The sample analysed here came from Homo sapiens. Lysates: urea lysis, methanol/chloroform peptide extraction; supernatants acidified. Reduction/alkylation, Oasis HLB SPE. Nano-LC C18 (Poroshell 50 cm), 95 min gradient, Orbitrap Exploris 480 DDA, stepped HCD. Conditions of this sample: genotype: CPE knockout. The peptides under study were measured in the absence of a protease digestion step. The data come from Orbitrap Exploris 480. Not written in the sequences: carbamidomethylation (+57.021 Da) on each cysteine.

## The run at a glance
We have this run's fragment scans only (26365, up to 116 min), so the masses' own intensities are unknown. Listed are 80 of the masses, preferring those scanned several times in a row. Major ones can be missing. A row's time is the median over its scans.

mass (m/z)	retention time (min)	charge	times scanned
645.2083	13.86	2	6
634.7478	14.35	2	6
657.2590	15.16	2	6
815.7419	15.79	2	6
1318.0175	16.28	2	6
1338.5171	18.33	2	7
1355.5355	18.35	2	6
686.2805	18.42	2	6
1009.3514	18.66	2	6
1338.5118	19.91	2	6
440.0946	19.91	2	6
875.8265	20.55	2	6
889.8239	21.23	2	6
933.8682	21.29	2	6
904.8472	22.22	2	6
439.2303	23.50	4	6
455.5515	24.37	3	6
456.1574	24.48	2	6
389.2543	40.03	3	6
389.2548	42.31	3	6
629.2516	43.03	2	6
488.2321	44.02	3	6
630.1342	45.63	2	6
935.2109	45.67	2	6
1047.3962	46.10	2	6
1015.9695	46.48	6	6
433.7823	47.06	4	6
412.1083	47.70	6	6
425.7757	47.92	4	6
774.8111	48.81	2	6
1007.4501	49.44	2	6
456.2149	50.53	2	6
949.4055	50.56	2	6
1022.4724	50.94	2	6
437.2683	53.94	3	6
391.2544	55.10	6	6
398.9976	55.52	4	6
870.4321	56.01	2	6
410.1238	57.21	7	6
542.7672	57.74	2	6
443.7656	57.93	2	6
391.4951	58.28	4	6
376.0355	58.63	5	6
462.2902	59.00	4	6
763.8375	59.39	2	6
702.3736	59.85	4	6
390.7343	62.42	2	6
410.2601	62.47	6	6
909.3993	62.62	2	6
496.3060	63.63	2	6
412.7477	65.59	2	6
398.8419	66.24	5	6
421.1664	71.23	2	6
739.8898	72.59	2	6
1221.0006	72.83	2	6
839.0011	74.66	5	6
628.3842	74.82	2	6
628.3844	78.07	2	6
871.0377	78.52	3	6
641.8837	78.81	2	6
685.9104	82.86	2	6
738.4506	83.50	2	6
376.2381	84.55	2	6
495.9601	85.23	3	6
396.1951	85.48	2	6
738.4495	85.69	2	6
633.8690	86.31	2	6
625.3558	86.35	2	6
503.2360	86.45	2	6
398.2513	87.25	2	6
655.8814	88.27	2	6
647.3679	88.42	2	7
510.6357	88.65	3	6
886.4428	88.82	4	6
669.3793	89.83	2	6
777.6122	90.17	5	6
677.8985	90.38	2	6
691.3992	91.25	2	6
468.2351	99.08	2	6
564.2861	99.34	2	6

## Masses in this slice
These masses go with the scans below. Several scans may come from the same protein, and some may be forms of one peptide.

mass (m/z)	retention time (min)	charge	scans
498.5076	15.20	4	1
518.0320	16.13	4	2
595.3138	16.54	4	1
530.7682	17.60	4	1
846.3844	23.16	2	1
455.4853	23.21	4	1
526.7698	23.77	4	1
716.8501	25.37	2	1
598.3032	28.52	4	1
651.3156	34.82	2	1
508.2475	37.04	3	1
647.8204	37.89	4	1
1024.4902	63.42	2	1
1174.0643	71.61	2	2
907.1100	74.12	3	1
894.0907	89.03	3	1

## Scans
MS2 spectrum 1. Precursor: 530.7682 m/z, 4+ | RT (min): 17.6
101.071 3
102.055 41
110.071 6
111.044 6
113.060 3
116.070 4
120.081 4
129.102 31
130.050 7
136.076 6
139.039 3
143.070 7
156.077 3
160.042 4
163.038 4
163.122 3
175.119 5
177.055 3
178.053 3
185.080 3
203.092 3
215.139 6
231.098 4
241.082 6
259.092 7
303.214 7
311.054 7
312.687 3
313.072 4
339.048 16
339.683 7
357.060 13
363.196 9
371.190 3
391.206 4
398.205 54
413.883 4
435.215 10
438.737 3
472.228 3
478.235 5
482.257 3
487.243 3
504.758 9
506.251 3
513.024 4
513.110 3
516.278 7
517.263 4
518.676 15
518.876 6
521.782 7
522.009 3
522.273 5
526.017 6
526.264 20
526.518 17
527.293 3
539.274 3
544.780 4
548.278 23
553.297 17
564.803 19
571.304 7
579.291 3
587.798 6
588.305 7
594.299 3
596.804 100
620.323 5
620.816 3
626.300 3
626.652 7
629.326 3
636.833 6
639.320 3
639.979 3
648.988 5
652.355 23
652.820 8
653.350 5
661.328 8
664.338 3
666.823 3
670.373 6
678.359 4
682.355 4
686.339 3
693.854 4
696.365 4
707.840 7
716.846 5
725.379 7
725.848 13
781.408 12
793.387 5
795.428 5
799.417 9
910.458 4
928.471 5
Peak annotations: a(1) (102.055), y(1) (175.119), a(2) (215.139), internal EE-28 (231.098), internal EE-18 (241.082), internal EE (259.092), y(2) (303.214), y(5)^2 (339.683), b(7)-18^2 (391.206), y(10)^3 (398.205), b(4)-18 (482.257), y(8)^2 (504.758), y(9)-64^2 (516.278), y(13)^3 (517.263), p-18^4 (526.264), p-17^4 (526.518), y(9)-18^2 (539.274), y(9)^2 (548.278), b(5)-18 (553.297), y(10)-64^2 (564.803), b(5) (571.304), y(4) (579.291), y(10)-18^2 (587.798), y(10)^2 (596.804), y(16)^3 (626.652), y(11)-64^2 (629.326), y(11)-17^2 (652.820), b(6)-17 (653.350), y(11)^2 (661.328), b(12)^2 (664.338), b(6) (670.373), y(5) (678.359), y(12)-18^2 (716.846), y(12)^2 (725.848), b(7)-18 (781.408), y(6) (793.387), b(7) (799.417), b(8)-18 (910.458), b(8) (928.471)
Candidates: {"ELKEAVEEPSSKDVM(ox)EKR": "high, 99%"}
From: Chromogranin-A (CHGA, P10645)

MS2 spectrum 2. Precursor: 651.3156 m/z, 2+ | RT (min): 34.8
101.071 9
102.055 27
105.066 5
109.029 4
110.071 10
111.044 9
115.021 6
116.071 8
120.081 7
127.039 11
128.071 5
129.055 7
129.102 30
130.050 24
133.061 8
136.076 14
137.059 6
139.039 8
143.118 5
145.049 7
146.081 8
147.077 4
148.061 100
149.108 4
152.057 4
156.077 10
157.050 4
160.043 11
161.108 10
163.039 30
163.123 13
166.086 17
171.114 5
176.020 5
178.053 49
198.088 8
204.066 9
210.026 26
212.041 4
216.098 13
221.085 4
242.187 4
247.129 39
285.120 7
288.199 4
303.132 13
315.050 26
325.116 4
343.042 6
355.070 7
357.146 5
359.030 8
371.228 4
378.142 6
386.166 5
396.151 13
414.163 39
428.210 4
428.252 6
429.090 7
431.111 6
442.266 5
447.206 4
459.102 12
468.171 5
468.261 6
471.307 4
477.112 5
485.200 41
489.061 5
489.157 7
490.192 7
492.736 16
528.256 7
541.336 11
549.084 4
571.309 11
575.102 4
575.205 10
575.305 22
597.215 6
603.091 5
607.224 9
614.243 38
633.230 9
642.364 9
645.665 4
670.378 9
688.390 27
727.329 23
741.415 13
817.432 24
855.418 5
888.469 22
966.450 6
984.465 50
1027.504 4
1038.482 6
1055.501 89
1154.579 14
Peak annotations: imm. Q (101.071), imm. E (102.055), y(1)-18 (130.050), internal AV-28 (143.118), y(1) (148.061), internal AV (171.114), internal SQ-18 (198.088), internal SQ (216.098), internal LK (242.187), y(2) (247.129), internal SSQ-18 (285.120), internal SSQ (303.132), internal ELK (371.228), a(4) (386.166), b(4)-18 (396.151), b(4) (414.163), b(8)^2 (428.210), internal KEAV (428.252), internal AELK (442.266), y(4) (447.206), b(5)-17 (468.171), b(5) (485.200), b(9)^2 (492.736), b(10)^2 (528.256), y(5) (575.305), b(6)-17 (597.215), b(6) (614.243), y(6)-18 (670.378), y(6) (688.390), b(7) (727.329), y(7) (817.432), b(8) (855.418), y(8) (888.469), b(9)-18 (966.450), b(9) (984.465), a(10) (1027.504), b(10)-17 (1038.482), b(10) (1055.501), b(11) (1154.579)
Candidates: {"(pyro)-QSSQAELKEAVE": "high, 99%"}
From: Chromogranin-A (CHGA, P10645)

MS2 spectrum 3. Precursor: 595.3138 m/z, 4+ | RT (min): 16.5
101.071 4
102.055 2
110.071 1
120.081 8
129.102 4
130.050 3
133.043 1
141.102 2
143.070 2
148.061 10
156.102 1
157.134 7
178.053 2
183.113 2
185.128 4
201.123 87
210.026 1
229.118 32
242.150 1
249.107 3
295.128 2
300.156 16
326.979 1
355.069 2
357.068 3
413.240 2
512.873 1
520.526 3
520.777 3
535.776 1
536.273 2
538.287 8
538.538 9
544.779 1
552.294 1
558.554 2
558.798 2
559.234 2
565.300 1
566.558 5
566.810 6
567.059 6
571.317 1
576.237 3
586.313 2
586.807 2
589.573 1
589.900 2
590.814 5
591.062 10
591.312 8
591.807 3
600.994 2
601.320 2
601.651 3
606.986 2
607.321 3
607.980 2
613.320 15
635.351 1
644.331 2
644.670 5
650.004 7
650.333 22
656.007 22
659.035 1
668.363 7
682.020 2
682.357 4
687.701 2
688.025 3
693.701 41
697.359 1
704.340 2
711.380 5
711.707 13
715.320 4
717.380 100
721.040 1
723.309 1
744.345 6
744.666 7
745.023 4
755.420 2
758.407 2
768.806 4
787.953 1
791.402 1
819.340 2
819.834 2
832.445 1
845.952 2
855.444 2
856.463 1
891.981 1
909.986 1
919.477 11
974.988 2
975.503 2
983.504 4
Peak annotations: imm. Q (101.071), imm. E (102.055), imm. H (110.071), imm. F (120.081), y(1)-18 (130.050), y(1) (148.061), internal LA-28 (157.134), internal LA (185.128), a(2) (201.123), b(2) (229.118), internal LQ (242.150), y(2) (295.128), b(3) (300.156), b(4) (413.240), y(18)^4 (520.526), y(18)^4 13C (520.777), y(9)-18^2 (535.776), y(19)^4 (538.287), y(19)^4 13C (538.538), y(9)^2 (544.779), y(20)^4 (566.558), y(20)^4 13C (566.810), y(20)^4 13C2 (567.059), y(5) (576.237), p-18^4 (590.814), p-17^4 (591.062), p-17^4 13C (591.312), y(16)^3 (613.320), y(17)^3 (656.007), y(18)^3 (693.701), y(6) (704.340), y(19)^3 (717.380), y(13)^2 (791.402), y(14)^2 (855.444), y(16)^2 (919.477), y(17)-17^2 (974.988), y(17)^2 (983.504)
Candidates: {"DLALQGAKERAHQQKKHSGFE": "high, 99%"}
From: Chromogranin-A (CHGA, P10645)

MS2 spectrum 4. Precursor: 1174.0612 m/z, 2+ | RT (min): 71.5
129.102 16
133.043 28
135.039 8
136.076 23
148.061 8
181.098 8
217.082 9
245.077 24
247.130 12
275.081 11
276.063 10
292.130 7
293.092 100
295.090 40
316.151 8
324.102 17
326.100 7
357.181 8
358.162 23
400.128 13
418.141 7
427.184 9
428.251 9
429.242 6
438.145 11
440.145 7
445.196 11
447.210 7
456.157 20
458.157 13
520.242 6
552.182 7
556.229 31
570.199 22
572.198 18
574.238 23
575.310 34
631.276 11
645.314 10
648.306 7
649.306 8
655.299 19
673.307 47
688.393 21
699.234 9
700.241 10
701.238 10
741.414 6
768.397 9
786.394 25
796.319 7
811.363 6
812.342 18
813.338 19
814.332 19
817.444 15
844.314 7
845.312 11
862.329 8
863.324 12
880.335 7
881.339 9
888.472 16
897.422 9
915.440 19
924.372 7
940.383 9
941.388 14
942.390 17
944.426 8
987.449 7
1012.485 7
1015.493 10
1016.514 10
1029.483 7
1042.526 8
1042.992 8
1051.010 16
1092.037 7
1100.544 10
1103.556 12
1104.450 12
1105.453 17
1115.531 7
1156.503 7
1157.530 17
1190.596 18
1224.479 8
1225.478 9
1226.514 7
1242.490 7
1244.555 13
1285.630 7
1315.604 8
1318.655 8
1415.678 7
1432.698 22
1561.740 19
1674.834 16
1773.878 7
Against scan 2, the neutral mass is about 1045.49 Da heavier. The peaks in common include that scan's y(1), y(2), y(4), y(5), y(6), y(7) and y(8). Shifted by that mass, divided by the ion's charge: that scan's b(9)^2 to 1015.493 (b(18)^2 here), b(10)^2 to 1051.010 (b(19)^2 here).
Peak annotations: y(1) (148.061), a(2) (217.082), b(2) (245.077), y(2) (247.130), internal SEV (316.151), internal LEN (357.181), b(3) (358.162), b(4)-18 (427.184), internal KEAV (428.251), b(4) (445.196), y(4) (447.210), b(5)-18 (556.229), b(5) (574.238), y(5) (575.310), a(6) (645.314), b(6)-18 (655.299), b(6) (673.307), y(6) (688.393), b(7) (786.394), y(7) (817.444), y(8) (888.472), b(8)-18 (897.422), b(8) (915.440), b(18)^2 (1015.493), y(9) (1016.514), b(9) (1029.483), b(19)^2 (1051.010), b(20)-17^2 (1092.037), b(20)^2 (1100.544), y(10) (1103.556), b(10) (1157.530), y(11) (1190.596), b(11) (1244.555), y(12) (1318.655), y(13)-17 (1415.678), y(13) (1432.698), y(14) (1561.740), y(15) (1674.834), y(16) (1773.878)
Candidates: {"DELSEVLENQSSQAELKEAVE": "high, 99%"}
From: Chromogranin-A (CHGA, P10645)

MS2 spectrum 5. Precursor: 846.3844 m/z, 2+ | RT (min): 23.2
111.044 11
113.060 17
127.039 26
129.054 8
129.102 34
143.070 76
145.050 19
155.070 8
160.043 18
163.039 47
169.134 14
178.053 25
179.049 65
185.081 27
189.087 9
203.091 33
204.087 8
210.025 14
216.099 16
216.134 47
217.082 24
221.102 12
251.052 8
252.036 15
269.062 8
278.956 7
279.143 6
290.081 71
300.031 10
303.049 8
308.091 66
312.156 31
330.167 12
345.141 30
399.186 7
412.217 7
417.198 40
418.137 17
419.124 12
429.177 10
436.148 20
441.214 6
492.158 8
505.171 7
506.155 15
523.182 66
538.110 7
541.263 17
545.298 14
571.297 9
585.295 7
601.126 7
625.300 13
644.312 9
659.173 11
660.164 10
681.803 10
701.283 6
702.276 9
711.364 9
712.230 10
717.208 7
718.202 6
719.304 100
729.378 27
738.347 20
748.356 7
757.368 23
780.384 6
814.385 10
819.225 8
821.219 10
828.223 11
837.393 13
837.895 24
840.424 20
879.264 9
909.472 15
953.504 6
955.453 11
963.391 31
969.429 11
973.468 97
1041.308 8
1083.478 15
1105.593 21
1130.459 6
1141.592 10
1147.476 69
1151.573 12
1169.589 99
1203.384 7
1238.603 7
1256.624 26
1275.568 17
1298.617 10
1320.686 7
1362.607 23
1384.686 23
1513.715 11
Peak annotations: y(1) (179.049), a(2) (189.087), internal SQ (216.099), internal SK (216.134), b(2) (217.082), y(2)-18 (290.081), y(2) (308.091), b(3)-18 (312.156), b(3) (330.167), internal SQE (345.141), b(4)-18 (399.186), internal PVSQ (412.217), b(4) (417.198), y(3)-18 (418.137), y(3)-17 (419.124), internal PSPM(ox) (429.177), y(3) (436.148), internal PM(ox)PV (441.214), y(4)-18 (505.171), y(4)-17 (506.155), y(4) (523.182), internal PVSQE (541.263), b(5) (545.298), b(11)^2 (585.295), internal PSPM(ox)PV (625.300), y(12)^2 (681.803), y(6)-17 (702.276), b(7)-18 (711.364), y(6) (719.304), b(7) (729.378), y(13)^2 (738.347), b(14)-18^2 (748.356), b(14)^2 (757.368), p-64^2 (814.385), b(9)-64 (909.472), b(9)-18 (955.453), y(8) (963.391), b(9) (973.468), y(10)-64 (1083.478), b(11)-64 (1105.593), y(10)-17 (1130.459), a(11) (1141.592), y(10) (1147.476), b(11)-18 (1151.573), b(11) (1169.589), b(12)-18 (1238.603), b(12) (1256.624), y(11) (1275.568), b(13)-64 (1320.686), y(12) (1362.607), b(13) (1384.686), b(14) (1513.715)
Candidates: {"DTLSKPSPM(ox)PVSQEC": "fairly high, 95%"}
From: Chromogranin-A (CHGA, P10645)

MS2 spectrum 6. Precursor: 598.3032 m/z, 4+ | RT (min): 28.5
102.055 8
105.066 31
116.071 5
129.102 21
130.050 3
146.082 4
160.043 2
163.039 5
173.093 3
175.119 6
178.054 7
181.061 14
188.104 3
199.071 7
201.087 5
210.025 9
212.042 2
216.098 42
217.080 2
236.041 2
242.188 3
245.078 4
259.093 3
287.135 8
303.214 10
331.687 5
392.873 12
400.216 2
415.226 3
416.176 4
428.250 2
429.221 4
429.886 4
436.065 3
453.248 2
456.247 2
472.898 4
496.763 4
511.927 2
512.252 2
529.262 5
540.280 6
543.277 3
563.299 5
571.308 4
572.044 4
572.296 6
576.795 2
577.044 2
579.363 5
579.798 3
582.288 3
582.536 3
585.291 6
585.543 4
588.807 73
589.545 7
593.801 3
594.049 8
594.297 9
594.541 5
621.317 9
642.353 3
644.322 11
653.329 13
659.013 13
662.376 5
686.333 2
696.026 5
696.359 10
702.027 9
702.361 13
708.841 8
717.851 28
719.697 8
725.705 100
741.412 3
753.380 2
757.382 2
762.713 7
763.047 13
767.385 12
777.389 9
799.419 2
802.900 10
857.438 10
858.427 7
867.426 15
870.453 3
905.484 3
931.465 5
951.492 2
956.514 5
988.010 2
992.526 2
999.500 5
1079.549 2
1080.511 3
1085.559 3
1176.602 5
Peak annotations: imm. E (102.055), internal AE-28 (173.093), y(1) (175.119), a(2) (188.104), b(2)-17 (199.071), internal AE (201.087), b(2) (216.098), internal LK (242.188), internal EE (259.093), b(3) (287.135), y(2) (303.214), y(5)^2 (331.687), y(10)^3 (392.873), y(3)-17 (415.226), b(4) (416.176), internal KEAV (428.250), b(8)^2 (429.221), y(7)^2 (453.248), y(8)^2 (496.763), y(13)^3 (511.927), b(5) (529.262), y(9)^2 (540.280), b(10)^2 (543.277), y(4) (563.299), y(10)-18^2 (579.798), y(10)^2 (588.807), p-18^4 (593.801), p-17^4 (594.049), p-17^4 13C (594.297), y(16)^3 (621.317), y(11)-18^2 (644.322), y(11)^2 (653.329), y(17)^3 (659.013), y(5) (662.376), y(18)^3 (702.027), y(18)^3 13C (702.361), y(12)-18^2 (708.841), y(12)^2 (717.851), y(19)^3 (725.705), y(13)^2 (767.385), y(6) (777.389), y(14)^2 (802.900), b(8) (857.438), y(15)-18^2 (858.427), y(15)^2 (867.426), y(7) (905.484), y(16)^2 (931.465), b(9) (956.514), y(17)^2 (988.010), y(8) (992.526), y(9) (1079.549), b(10) (1085.559), y(10) (1176.602)
Candidates: {"SQAELKEAVEEPSSKDVMEKR": "high, 99%"}
From: Chromogranin-A (CHGA, P10645)

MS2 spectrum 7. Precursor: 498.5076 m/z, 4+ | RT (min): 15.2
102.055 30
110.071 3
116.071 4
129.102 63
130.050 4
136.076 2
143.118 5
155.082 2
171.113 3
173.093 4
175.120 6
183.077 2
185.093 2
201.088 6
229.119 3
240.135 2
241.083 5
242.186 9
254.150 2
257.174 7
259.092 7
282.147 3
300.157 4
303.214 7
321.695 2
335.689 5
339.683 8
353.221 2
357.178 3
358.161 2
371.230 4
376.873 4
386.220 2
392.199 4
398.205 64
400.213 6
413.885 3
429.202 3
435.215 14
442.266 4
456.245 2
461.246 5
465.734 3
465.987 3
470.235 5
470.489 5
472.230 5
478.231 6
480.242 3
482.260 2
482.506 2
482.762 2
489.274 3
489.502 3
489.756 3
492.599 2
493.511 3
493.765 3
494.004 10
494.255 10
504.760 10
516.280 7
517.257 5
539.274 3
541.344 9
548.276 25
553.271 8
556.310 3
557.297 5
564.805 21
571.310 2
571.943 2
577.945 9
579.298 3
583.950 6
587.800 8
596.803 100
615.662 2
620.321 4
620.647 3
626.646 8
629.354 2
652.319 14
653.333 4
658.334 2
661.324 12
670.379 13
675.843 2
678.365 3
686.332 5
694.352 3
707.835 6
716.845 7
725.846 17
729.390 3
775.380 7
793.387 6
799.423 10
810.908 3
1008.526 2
Relative to scan 1, this peptide measures about 129.04 Da lighter. Shared peaks include scan 1's y(8)^2, y(9)^2, y(10)^2, y(10)^3, y(11)^2, y(12)^2, y(13)^3 and y(16)^3. Moved by the same mass: scan 1's b(5) to 442.266 (b(4) here), b(7) to 670.379 (b(6) here), b(8) to 799.423 (b(7) here).
Peak annotations: imm. E (102.055), internal AV-28 (143.118), internal AV (171.113), internal EA-28 (173.093), y(1) (175.120), internal EA-18 (183.077), internal PS (185.093), internal EA (201.088), internal VE (229.119), internal EE-18 (241.083), b(2) (242.186), internal EE (259.092), internal EAV-18 (282.147), internal EAV (300.157), y(2) (303.214), b(6)^2 (335.689), y(5)^2 (339.683), b(3)-18 (353.221), internal VEE (358.161), b(3) (371.230), y(10)^3 (398.205), b(7)^2 (400.213), b(4) (442.266), y(7)^2 (461.246), y(16)^4 (470.235), y(16)^4 13C (470.489), p-64^4 (482.506), p-18^4 (494.004), p-17^4 (494.255), y(8)^2 (504.760), y(9)-64^2 (516.280), y(13)^3 (517.257), y(9)-18^2 (539.274), y(9)^2 (548.276), y(10)-64^2 (564.805), y(4) (579.298), y(15)^3 (583.950), y(10)-18^2 (587.800), y(10)^2 (596.803), y(16)^3 (626.646), y(11)-18^2 (652.319), y(11)^2 (661.324), b(6) (670.379), y(5) (678.365), y(12)-18^2 (716.845), y(12)^2 (725.846), y(6)-64 (729.390), y(13)^2 (775.380), y(6) (793.387), b(7) (799.423), y(14)^2 (810.908), y(8) (1008.526)
Candidates: {"LKEAVEEPSSKDVM(ox)EKR": "high, 99%"}
From: Chromogranin-A (CHGA, P10645)

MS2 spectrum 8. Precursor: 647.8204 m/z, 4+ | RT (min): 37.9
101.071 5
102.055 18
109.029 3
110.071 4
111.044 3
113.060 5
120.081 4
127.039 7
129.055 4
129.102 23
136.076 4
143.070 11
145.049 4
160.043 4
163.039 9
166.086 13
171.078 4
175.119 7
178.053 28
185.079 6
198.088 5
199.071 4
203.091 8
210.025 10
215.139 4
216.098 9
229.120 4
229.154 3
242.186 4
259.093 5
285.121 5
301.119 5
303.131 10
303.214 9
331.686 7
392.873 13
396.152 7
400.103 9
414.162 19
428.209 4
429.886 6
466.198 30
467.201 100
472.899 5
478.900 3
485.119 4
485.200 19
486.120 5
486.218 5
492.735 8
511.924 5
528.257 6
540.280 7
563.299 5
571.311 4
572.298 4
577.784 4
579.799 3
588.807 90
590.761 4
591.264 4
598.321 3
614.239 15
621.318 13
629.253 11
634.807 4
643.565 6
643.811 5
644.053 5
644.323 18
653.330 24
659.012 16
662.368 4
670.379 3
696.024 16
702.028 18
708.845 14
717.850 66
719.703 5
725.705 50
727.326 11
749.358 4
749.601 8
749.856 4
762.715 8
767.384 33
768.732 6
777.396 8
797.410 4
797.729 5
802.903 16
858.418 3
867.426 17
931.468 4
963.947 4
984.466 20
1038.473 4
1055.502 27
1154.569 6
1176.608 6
Against scan 2, the neutral mass is about 1286.64 Da heavier. Shared peaks include that scan's b(6), b(7), b(8)^2, b(9), b(9)^2, b(10), b(10)^2 and b(11).
Peak annotations: imm. Q (101.071), imm. E (102.055), a(2) (171.078), y(1) (175.119), internal SQ-18 (198.088), b(2) (199.071), internal SQ (216.098), internal VE (229.120), internal LK (242.186), internal EE (259.093), internal SSQ-18 (285.121), internal SSQ (303.131), y(2) (303.214), y(5)^2 (331.686), y(10)^3 (392.873), b(4)-18 (396.152), b(4) (414.162), b(8)^2 (428.209), y(12)^3 (478.900), b(5) (485.200), b(9)^2 (492.735), y(13)^3 (511.924), b(10)^2 (528.257), y(9)^2 (540.280), y(4) (563.299), b(11)^2 (577.784), y(10)-18^2 (579.799), y(10)^2 (588.807), b(6) (614.239), y(16)^3 (621.318), p-17^4 (643.565), p-17^4 13C (643.811), y(11)-18^2 (644.323), y(11)^2 (653.330), y(17)^3 (659.012), y(5) (662.368), y(18)^3 (702.028), y(12)-18^2 (708.845), y(12)^2 (717.850), y(19)^3 (725.705), b(7) (727.326), y(13)^2 (767.384), y(6) (777.396), y(21)^3 (797.410), y(14)^2 (802.903), y(15)-18^2 (858.418), y(15)^2 (867.426), y(16)^2 (931.468), b(18)^2 (963.947), b(9) (984.466), b(10)-17 (1038.473), b(10) (1055.502), b(11) (1154.569), y(10) (1176.608)
Candidates: {"(pyro)-QSSQAELKEAVEEPSSKDVMEKR": "high, 99%"}
From: Chromogranin-A (CHGA, P10645)

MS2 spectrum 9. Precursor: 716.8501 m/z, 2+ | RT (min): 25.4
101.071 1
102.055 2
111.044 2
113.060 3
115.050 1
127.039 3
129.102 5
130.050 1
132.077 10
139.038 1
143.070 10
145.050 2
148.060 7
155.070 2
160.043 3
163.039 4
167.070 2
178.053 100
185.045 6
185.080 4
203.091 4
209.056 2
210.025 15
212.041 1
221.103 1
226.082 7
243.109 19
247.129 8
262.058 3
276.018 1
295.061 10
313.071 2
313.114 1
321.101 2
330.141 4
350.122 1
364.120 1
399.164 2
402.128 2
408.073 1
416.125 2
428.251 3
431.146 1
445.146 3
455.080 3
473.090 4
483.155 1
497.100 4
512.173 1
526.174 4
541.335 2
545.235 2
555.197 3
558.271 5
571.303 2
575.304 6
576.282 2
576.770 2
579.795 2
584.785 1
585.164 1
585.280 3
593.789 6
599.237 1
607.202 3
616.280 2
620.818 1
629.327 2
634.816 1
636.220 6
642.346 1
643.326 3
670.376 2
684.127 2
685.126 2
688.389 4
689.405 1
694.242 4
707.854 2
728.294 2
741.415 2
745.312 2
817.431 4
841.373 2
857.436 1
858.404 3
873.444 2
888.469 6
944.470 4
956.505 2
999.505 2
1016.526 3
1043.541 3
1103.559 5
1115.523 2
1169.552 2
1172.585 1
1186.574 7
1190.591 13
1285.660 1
Against scan 4, the neutral mass is about 914.42 Da lighter. Recurring here: that scan's y(2), y(5), y(6), y(7), y(8), y(9), y(10) and y(11). Moved by the same mass, divided by the ion's charge: that scan's b(10) to 243.109 (b(2) here), b(11) to 330.141 (b(3) here), b(18)^2 to 558.271 (b(10)^2 here), b(19)^2 to 593.789 (b(11)^2 here), b(20)^2 to 643.326 (b(12)^2 here).
Peak annotations: imm. Q (101.071), imm. E (102.055), y(1)-18 (130.050), y(1) (148.060), b(2)-17 (226.082), b(2) (243.109), y(2) (247.129), b(3)-17 (313.114), b(3) (330.141), b(4)-18 (399.164), internal KEAV (428.251), b(5) (545.235), b(10)^2 (558.271), y(5) (575.304), b(11)-18^2 (584.785), b(11)-17^2 (585.280), b(11)^2 (593.789), b(6)-17 (599.237), b(12)-17^2 (634.816), b(12)^2 (643.326), y(6)-18 (670.376), y(6) (688.389), b(7) (745.312), y(7) (817.431), b(8)-17 (841.373), b(8) (858.404), y(8) (888.469), y(9)-17 (999.505), y(9) (1016.526), y(10) (1103.559), b(11)-17 (1169.552), y(11)-18 (1172.585), b(11) (1186.574), y(11) (1190.591)
Candidates: {"NQSSQAELKEAVE": "high, 99%"}
From: Chromogranin-A (CHGA, P10645)

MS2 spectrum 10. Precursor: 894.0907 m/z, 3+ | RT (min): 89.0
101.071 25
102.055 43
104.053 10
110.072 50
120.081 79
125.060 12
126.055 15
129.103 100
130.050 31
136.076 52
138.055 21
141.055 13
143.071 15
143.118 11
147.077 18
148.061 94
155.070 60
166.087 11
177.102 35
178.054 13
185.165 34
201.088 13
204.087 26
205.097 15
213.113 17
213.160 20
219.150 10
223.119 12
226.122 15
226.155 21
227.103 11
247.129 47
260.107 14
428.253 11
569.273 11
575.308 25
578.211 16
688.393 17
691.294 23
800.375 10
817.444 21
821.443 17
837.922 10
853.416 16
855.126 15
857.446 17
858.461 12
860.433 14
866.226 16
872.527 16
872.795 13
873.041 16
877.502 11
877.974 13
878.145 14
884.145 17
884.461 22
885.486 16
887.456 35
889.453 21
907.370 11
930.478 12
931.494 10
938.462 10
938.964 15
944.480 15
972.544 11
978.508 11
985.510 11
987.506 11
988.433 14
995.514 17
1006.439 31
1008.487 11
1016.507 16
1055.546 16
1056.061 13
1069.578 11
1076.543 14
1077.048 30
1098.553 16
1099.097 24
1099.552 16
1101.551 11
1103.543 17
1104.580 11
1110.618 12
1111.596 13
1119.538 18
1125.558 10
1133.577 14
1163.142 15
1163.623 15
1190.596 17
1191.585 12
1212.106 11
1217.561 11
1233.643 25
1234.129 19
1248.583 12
Relative to scan 4, the neutral mass is about 333.14 Da heavier. The peaks in common include that scan's y(1), y(2), y(5), y(6), y(7), y(9), y(10) and y(11). Moved by the same mass: that scan's b(2) to 578.211 (b(5) here), b(3) to 691.294 (b(6) here), b(5) to 907.370 (b(8) here), b(6) to 1006.439 (b(9) here), b(7) to 1119.538 (b(10) here).
Peak annotations: imm. Q (101.071), imm. E (102.055), imm. F (120.081), y(1)-18 (130.050), y(1) (148.061), a(2) (177.102), b(2) (205.097), y(2) (247.129), internal KEAV (428.253), y(5) (575.308), b(5) (578.211), y(6) (688.393), b(6) (691.294), y(7) (817.444), y(15)^2 (837.922), y(16)^2 (887.456), b(8) (907.370), b(9)-18 (988.433), b(9) (1006.439), y(9) (1016.507), y(10) (1103.543), b(10) (1119.538), y(11) (1190.596), b(22)^2 (1217.561), b(11) (1248.583)
Candidates: {"GFEDELSEVLENQSSQAELKEAVE": "high, 99%"}
From: Chromogranin-A (CHGA, P10645)

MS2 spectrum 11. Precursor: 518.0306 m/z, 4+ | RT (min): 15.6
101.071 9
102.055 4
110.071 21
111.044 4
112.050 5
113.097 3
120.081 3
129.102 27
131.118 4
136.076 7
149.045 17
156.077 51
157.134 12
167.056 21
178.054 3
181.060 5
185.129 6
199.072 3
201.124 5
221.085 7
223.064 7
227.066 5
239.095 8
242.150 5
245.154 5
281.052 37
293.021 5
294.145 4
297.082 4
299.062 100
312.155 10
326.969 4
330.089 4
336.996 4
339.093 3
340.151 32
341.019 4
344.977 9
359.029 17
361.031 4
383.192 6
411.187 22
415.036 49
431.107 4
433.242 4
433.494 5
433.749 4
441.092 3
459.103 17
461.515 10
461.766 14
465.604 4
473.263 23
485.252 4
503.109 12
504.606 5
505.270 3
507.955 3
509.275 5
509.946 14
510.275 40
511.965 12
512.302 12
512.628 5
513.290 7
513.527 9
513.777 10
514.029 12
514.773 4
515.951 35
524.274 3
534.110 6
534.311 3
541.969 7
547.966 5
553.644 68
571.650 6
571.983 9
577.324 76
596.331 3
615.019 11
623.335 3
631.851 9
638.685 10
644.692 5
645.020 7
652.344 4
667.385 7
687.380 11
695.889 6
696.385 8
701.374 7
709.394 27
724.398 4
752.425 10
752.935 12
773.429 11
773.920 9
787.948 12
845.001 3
Peak annotations: imm. Q (101.071), imm. E (102.055), imm. H (110.071), y(1) (156.077), a(2) (199.072), b(2) (227.066), a(3) (312.155), b(3) (340.151), a(4) (383.192), b(4) (411.187), y(15)^4 (433.242), y(15)^4 13C (433.494), y(15)^4 13C2 (433.749), y(16)^4 (461.515), y(16)^4 13C (461.766), y(12)^3 (473.263), p-18^4 (513.527), p-17^4 (513.777), p-17^4 13C (514.029), y(13)^3 (515.951), b(5) (524.274), y(14)^3 (553.644), y(15)^3 (577.324), y(16)^3 (615.019), b(17)^3 (638.685), y(12)^2 (709.394), y(13)^2 (773.429)
Candidates: {"(pyro)-QDLALQGAKERAHQQKKH": "fairly high, 90%"}
From: Chromogranin-A (CHGA, P10645)

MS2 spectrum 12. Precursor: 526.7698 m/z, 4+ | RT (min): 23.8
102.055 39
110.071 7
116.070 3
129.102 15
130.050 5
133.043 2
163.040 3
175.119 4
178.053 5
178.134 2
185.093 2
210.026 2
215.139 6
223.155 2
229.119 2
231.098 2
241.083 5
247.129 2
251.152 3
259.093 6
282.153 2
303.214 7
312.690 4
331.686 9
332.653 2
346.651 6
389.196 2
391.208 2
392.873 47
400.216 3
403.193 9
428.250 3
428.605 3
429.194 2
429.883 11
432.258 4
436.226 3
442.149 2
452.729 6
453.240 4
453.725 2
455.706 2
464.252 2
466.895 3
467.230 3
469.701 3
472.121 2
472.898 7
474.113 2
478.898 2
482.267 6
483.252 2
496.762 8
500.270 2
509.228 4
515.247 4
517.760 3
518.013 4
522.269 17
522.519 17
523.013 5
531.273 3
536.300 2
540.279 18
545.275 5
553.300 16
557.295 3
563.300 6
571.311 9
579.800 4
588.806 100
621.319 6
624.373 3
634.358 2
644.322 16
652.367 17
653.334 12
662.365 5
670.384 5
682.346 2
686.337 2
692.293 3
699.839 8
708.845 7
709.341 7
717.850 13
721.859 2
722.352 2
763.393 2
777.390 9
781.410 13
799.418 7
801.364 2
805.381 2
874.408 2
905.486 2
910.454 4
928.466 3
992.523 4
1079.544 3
Relative to scan 1, the neutral mass is about 15.99 Da lighter. Shared peaks include that scan's b(5), b(6), b(7), b(8), y(1) and y(2). Moved by the same mass, divided by the ion's charge: scan 1's y(4) to 563.300, y(5) to 662.365, y(5)^2 to 331.686, y(6) to 777.390, y(8)^2 to 496.762.
Peak annotations: a(1) (102.055), y(1) (175.119), internal PS (185.093), a(2) (215.139), internal VE (229.119), internal EE-28 (231.098), internal EE-18 (241.083), internal EE (259.093), y(4)^2 (282.153), y(2) (303.214), y(5)^2 (331.686), y(6)^2 (389.196), b(7)-18^2 (391.208), y(10)^3 (392.873), b(7)^2 (400.216), internal KEAV (428.250), y(3) (432.258), y(7)^2 (453.240), y(12)^3 (478.898), b(4)-18 (482.267), b(4)-17 (483.252), y(8)^2 (496.762), b(4) (500.270), internal PSSKD (515.247), p-18^4 (522.269), p-17^4 (522.519), y(9)-18^2 (531.273), y(9)^2 (540.279), b(5)-18 (553.300), y(4) (563.300), b(5) (571.311), y(10)-18^2 (579.800), y(10)^2 (588.806), y(16)^3 (621.319), y(11)-18^2 (644.322), b(6)-18 (652.367), y(11)^2 (653.334), y(5) (662.365), b(6) (670.384), y(12)-18^2 (708.845), y(12)-17^2 (709.341), y(12)^2 (717.850), b(13)^2 (721.859), y(6) (777.390), b(7)-18 (781.410), b(7) (799.418), y(7) (905.486), b(8)-18 (910.454), b(8) (928.466), y(8) (992.523), y(9) (1079.544)
Candidates: {"ELKEAVEEPSSKDVMEKR": "high, 99%"}
From: Chromogranin-A (CHGA, P10645)

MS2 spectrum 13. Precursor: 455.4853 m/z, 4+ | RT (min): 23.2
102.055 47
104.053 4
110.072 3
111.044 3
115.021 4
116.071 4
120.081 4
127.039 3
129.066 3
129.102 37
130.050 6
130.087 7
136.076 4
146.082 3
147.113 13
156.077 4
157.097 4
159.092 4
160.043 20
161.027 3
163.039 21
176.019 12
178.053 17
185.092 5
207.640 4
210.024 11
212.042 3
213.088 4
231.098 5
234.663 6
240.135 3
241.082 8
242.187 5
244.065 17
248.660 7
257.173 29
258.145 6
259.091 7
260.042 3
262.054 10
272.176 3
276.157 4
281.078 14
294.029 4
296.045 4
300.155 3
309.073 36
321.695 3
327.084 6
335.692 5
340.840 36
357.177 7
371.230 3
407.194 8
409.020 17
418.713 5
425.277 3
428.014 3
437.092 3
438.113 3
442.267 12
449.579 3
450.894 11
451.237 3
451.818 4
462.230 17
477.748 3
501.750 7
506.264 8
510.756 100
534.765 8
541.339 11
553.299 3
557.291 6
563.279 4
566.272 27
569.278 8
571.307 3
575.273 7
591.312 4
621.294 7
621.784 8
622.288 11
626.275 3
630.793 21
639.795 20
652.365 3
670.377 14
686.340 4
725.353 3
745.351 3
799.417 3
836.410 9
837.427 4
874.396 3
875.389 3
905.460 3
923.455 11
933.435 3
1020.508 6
Relative to scan 7, this peptide measures about 172.09 Da lighter. Recurring here: scan 7's b(2), b(3), b(4), b(6), b(6)^2 and b(7). Shifted by that mass, divided by the ion's charge: scan 7's y(5) to 506.264 (y(4) here), y(6) to 621.294 (y(5) here), y(8)^2 to 418.713 (y(7)^2 here), y(9)^2 to 462.230 (y(8)^2 here), y(10)^2 to 510.756 (y(9)^2 here).
Peak annotations: imm. E (102.055), imm. M (104.053), y(1)-18 (129.102), y(1)-17 (130.087), y(1) (147.113), internal PS-28 (157.097), internal PS (185.092), internal EE-28 (231.098), internal EE-18 (241.082), b(2) (242.187), y(2)-18 (258.145), internal EE (259.091), y(2) (276.157), internal EAV (300.155), b(6)^2 (335.692), y(9)^3 (340.840), b(3) (371.230), y(3) (407.194), y(7)^2 (418.713), b(4) (442.267), y(8)^2 (462.230), y(9)-18^2 (501.750), y(4) (506.264), y(9)^2 (510.756), b(5) (541.339), y(10)-18^2 (566.272), y(15)^3 (569.278), y(10)^2 (575.273), b(11)-17^2 (591.312), y(5) (621.294), y(11)-18^2 (630.793), y(11)^2 (639.795), b(6)-18 (652.365), b(6) (670.377), b(7) (799.417), y(7) (836.410), y(8) (923.455), y(9) (1020.508)
Candidates: {"LKEAVEEPSSKDVMEK": "high, 99%"}
From: Chromogranin-A (CHGA, P10645)

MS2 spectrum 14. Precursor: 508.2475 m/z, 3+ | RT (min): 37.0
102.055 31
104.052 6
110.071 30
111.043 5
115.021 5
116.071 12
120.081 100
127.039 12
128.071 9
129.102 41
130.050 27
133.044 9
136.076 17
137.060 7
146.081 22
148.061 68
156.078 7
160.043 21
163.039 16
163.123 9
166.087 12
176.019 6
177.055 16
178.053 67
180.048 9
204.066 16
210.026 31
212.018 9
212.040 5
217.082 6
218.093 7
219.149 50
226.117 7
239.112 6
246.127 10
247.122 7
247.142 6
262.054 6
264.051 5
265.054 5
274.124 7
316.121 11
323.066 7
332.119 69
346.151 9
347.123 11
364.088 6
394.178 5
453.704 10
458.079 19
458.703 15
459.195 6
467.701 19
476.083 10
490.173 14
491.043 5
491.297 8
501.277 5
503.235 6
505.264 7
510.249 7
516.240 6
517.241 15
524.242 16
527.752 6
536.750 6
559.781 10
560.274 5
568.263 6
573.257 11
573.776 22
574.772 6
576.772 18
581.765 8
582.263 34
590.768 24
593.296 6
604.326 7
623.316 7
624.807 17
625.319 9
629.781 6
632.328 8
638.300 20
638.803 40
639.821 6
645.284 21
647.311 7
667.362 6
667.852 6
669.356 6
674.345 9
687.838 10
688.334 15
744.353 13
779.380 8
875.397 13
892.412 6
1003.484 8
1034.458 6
Peak annotations: imm. E (102.055), imm. M (104.052), y(1)-18 (130.050), imm. C(cam) (133.044), y(1) (148.061), b(2)-17 (226.117), b(5) (516.240), b(10)-18^2 (573.257), b(10)^2 (582.263), b(11)^2 (638.803), b(6) (645.284), b(12)^2 (688.334), b(7) (744.353), y(6) (779.380), b(8) (875.397), b(9) (1003.484)
Candidates: {"NKGDTEVMKCIVE": "high, 98%"}
From: Chromogranin-A (CHGA, P10645)

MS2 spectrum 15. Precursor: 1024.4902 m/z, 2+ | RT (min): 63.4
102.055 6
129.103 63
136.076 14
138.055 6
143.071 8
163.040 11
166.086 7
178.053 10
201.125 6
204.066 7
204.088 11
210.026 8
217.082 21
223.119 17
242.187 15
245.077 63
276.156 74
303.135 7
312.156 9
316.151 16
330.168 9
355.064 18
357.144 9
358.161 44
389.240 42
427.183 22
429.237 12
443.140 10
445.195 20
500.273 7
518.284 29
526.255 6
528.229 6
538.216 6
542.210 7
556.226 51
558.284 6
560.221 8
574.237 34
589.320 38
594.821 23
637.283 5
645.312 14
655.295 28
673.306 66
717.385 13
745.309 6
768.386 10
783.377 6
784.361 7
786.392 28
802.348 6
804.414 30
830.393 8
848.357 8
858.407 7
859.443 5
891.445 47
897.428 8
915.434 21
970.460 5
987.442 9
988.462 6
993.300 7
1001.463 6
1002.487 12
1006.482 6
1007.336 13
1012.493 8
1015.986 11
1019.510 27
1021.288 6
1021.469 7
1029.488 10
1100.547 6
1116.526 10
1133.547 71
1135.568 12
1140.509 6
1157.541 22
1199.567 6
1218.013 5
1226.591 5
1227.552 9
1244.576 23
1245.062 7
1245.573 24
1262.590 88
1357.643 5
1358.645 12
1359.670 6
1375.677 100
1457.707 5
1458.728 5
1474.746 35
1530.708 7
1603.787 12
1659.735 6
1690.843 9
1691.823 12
Against scan 4, this peptide measures about 299.14 Da lighter. Shared peaks include scan 4's b(3), b(4), b(5), b(6), b(7), b(8), b(10) and b(11). Shifted by that mass: that scan's y(6) to 389.240 (y(3) here), y(8) to 589.320 (y(5) here), y(9) to 717.385 (y(6) here), y(10) to 804.414 (y(7) here), y(11) to 891.445 (y(8) here).
Peak annotations: imm. E (102.055), internal LS (201.125), a(2) (217.082), internal LK (242.187), b(2) (245.077), y(2) (276.156), internal SEV (316.151), a(3) (330.168), b(3) (358.161), y(3) (389.240), b(4)-18 (427.183), internal LSEV (429.237), b(4) (445.195), y(4)-18 (500.273), y(4) (518.284), b(5)-18 (556.226), b(5) (574.237), y(5) (589.320), a(6) (645.312), b(6)-18 (655.295), b(6) (673.306), y(6) (717.385), b(7)-18 (768.386), b(7) (786.392), y(7) (804.414), y(8) (891.445), b(8)-18 (897.428), b(8) (915.434), y(9)-17 (1002.487), p-17^2 (1015.986), y(9) (1019.510), y(10)-17 (1116.526), y(10) (1133.547), b(10)-17 (1140.509), b(10) (1157.541), b(11)-17 (1227.552), b(11) (1244.576), y(11)-17 (1245.573), y(11) (1262.590), y(12)-17 (1358.645), y(12) (1375.677), y(13)-17 (1457.707), y(13) (1474.746), b(14) (1530.708), y(14) (1603.787), b(15) (1659.735)
Candidates: {"DELSEVLENQSSQAELKE": "high, 99%"}
From: Chromogranin-A (CHGA, P10645)

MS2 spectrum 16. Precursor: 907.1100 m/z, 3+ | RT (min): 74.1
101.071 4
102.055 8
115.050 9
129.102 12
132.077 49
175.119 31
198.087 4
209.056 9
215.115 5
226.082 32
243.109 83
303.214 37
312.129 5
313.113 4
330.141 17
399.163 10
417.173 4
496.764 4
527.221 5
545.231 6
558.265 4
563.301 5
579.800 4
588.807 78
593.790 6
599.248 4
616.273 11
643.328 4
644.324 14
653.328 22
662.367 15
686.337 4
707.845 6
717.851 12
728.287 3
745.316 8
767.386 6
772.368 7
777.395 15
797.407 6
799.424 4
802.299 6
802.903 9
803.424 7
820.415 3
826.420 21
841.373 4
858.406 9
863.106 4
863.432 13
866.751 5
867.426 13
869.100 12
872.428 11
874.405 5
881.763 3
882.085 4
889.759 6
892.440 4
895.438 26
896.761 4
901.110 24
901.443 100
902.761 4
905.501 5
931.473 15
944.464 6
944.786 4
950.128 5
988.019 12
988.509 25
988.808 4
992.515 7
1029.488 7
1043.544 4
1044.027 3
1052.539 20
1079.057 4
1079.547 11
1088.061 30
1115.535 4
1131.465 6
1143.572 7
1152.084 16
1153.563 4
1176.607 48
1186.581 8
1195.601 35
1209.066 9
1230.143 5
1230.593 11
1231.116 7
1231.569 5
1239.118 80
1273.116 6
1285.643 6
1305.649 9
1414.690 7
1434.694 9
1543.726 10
Relative to scan 6, the neutral mass is about 329.12 Da heavier. Shared peaks include scan 6's y(10)^2, y(11)^2, y(12)^2, y(13)^2, y(14)^2, y(15)^2, y(16)^2 and y(17)^2. Shifted by that mass: that scan's b(2) to 545.231 (b(5) here), b(3) to 616.273 (b(6) here), b(4) to 745.316 (b(7) here), b(5) to 858.406 (b(8) here), b(8) to 1186.581 (b(11) here).
Peak annotations: imm. Q (101.071), imm. E (102.055), y(1) (175.119), a(2) (215.115), b(2)-17 (226.082), b(2) (243.109), y(2) (303.214), b(3)-18 (312.129), b(3)-17 (313.113), b(3) (330.141), b(4)-18 (399.163), b(4) (417.173), y(8)^2 (496.764), b(5)-18 (527.221), b(5) (545.231), b(10)^2 (558.265), y(4) (563.301), y(10)-18^2 (579.800), y(10)^2 (588.807), b(11)^2 (593.790), b(6)-17 (599.248), b(6) (616.273), b(12)^2 (643.328), y(11)-18^2 (644.324), y(11)^2 (653.328), y(5) (662.367), b(13)^2 (707.845), y(12)^2 (717.851), b(7)-17 (728.287), b(7) (745.316), y(13)^2 (767.386), b(14)^2 (772.368), y(6) (777.395), y(21)^3 (797.407), y(14)^2 (802.903), b(8)-17 (841.373), b(8) (858.406), y(15)^2 (867.426), y(23)^3 (869.100), p-18^3 (901.110), p-17^3 (901.443), y(7) (905.501), y(16)^2 (931.473), y(17)^2 (988.019), y(8) (992.515), b(19)^2 (1029.488), y(18)-17^2 (1044.027), y(18)^2 (1052.539), y(19)-18^2 (1079.057), y(9) (1079.547), y(19)^2 (1088.061), b(10) (1115.535), y(20)-17^2 (1143.572), y(20)^2 (1152.084), y(10) (1176.607), b(11) (1186.581), y(21)^2 (1195.601), b(22)^2 (1209.066), y(22)-17^2 (1230.593), y(22)^2 (1239.118), b(23)^2 (1273.116), b(12) (1285.643), y(11) (1305.649), b(13) (1414.690), y(12) (1434.694), b(14) (1543.726)
Candidates: {"NQSSQAELKEAVEEPSSKDVMEKR": "high, 99%"}
From: Chromogranin-A (CHGA, P10645)

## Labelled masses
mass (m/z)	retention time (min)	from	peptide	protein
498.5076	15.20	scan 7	LKEAVEEPSSKDVM(ox)EKR	CHGA
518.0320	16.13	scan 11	(pyro)-QDLALQGAKERAHQQKKH	CHGA
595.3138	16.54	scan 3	DLALQGAKERAHQQKKHSGFE	CHGA
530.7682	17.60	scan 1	ELKEAVEEPSSKDVM(ox)EKR	CHGA
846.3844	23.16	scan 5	DTLSKPSPM(ox)PVSQEC	CHGA
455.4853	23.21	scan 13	LKEAVEEPSSKDVMEK	CHGA
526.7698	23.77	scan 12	ELKEAVEEPSSKDVMEKR	CHGA
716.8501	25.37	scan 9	NQSSQAELKEAVE	CHGA
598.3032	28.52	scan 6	SQAELKEAVEEPSSKDVMEKR	CHGA
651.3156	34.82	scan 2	(pyro)-QSSQAELKEAVE	CHGA
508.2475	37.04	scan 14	NKGDTEVMKCIVE	CHGA
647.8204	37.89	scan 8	(pyro)-QSSQAELKEAVEEPSSKDVMEKR	CHGA
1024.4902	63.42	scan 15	DELSEVLENQSSQAELKE	CHGA
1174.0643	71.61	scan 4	DELSEVLENQSSQAELKEAVE	CHGA
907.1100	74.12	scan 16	NQSSQAELKEAVEEPSSKDVMEKR	CHGA
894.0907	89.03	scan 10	GFEDELSEVLENQSSQAELKEAVE	CHGA

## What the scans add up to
- Scans 1, 2, 3, 4, 5, 6, 7, 8, 9, 10, 11, 12, 13, 14, 15 and 16: 15 peptides of Chromogranin-A (CHGA, P10645). These scans cover residues 26-38, 42-56 and 80-133 of its 457 residues.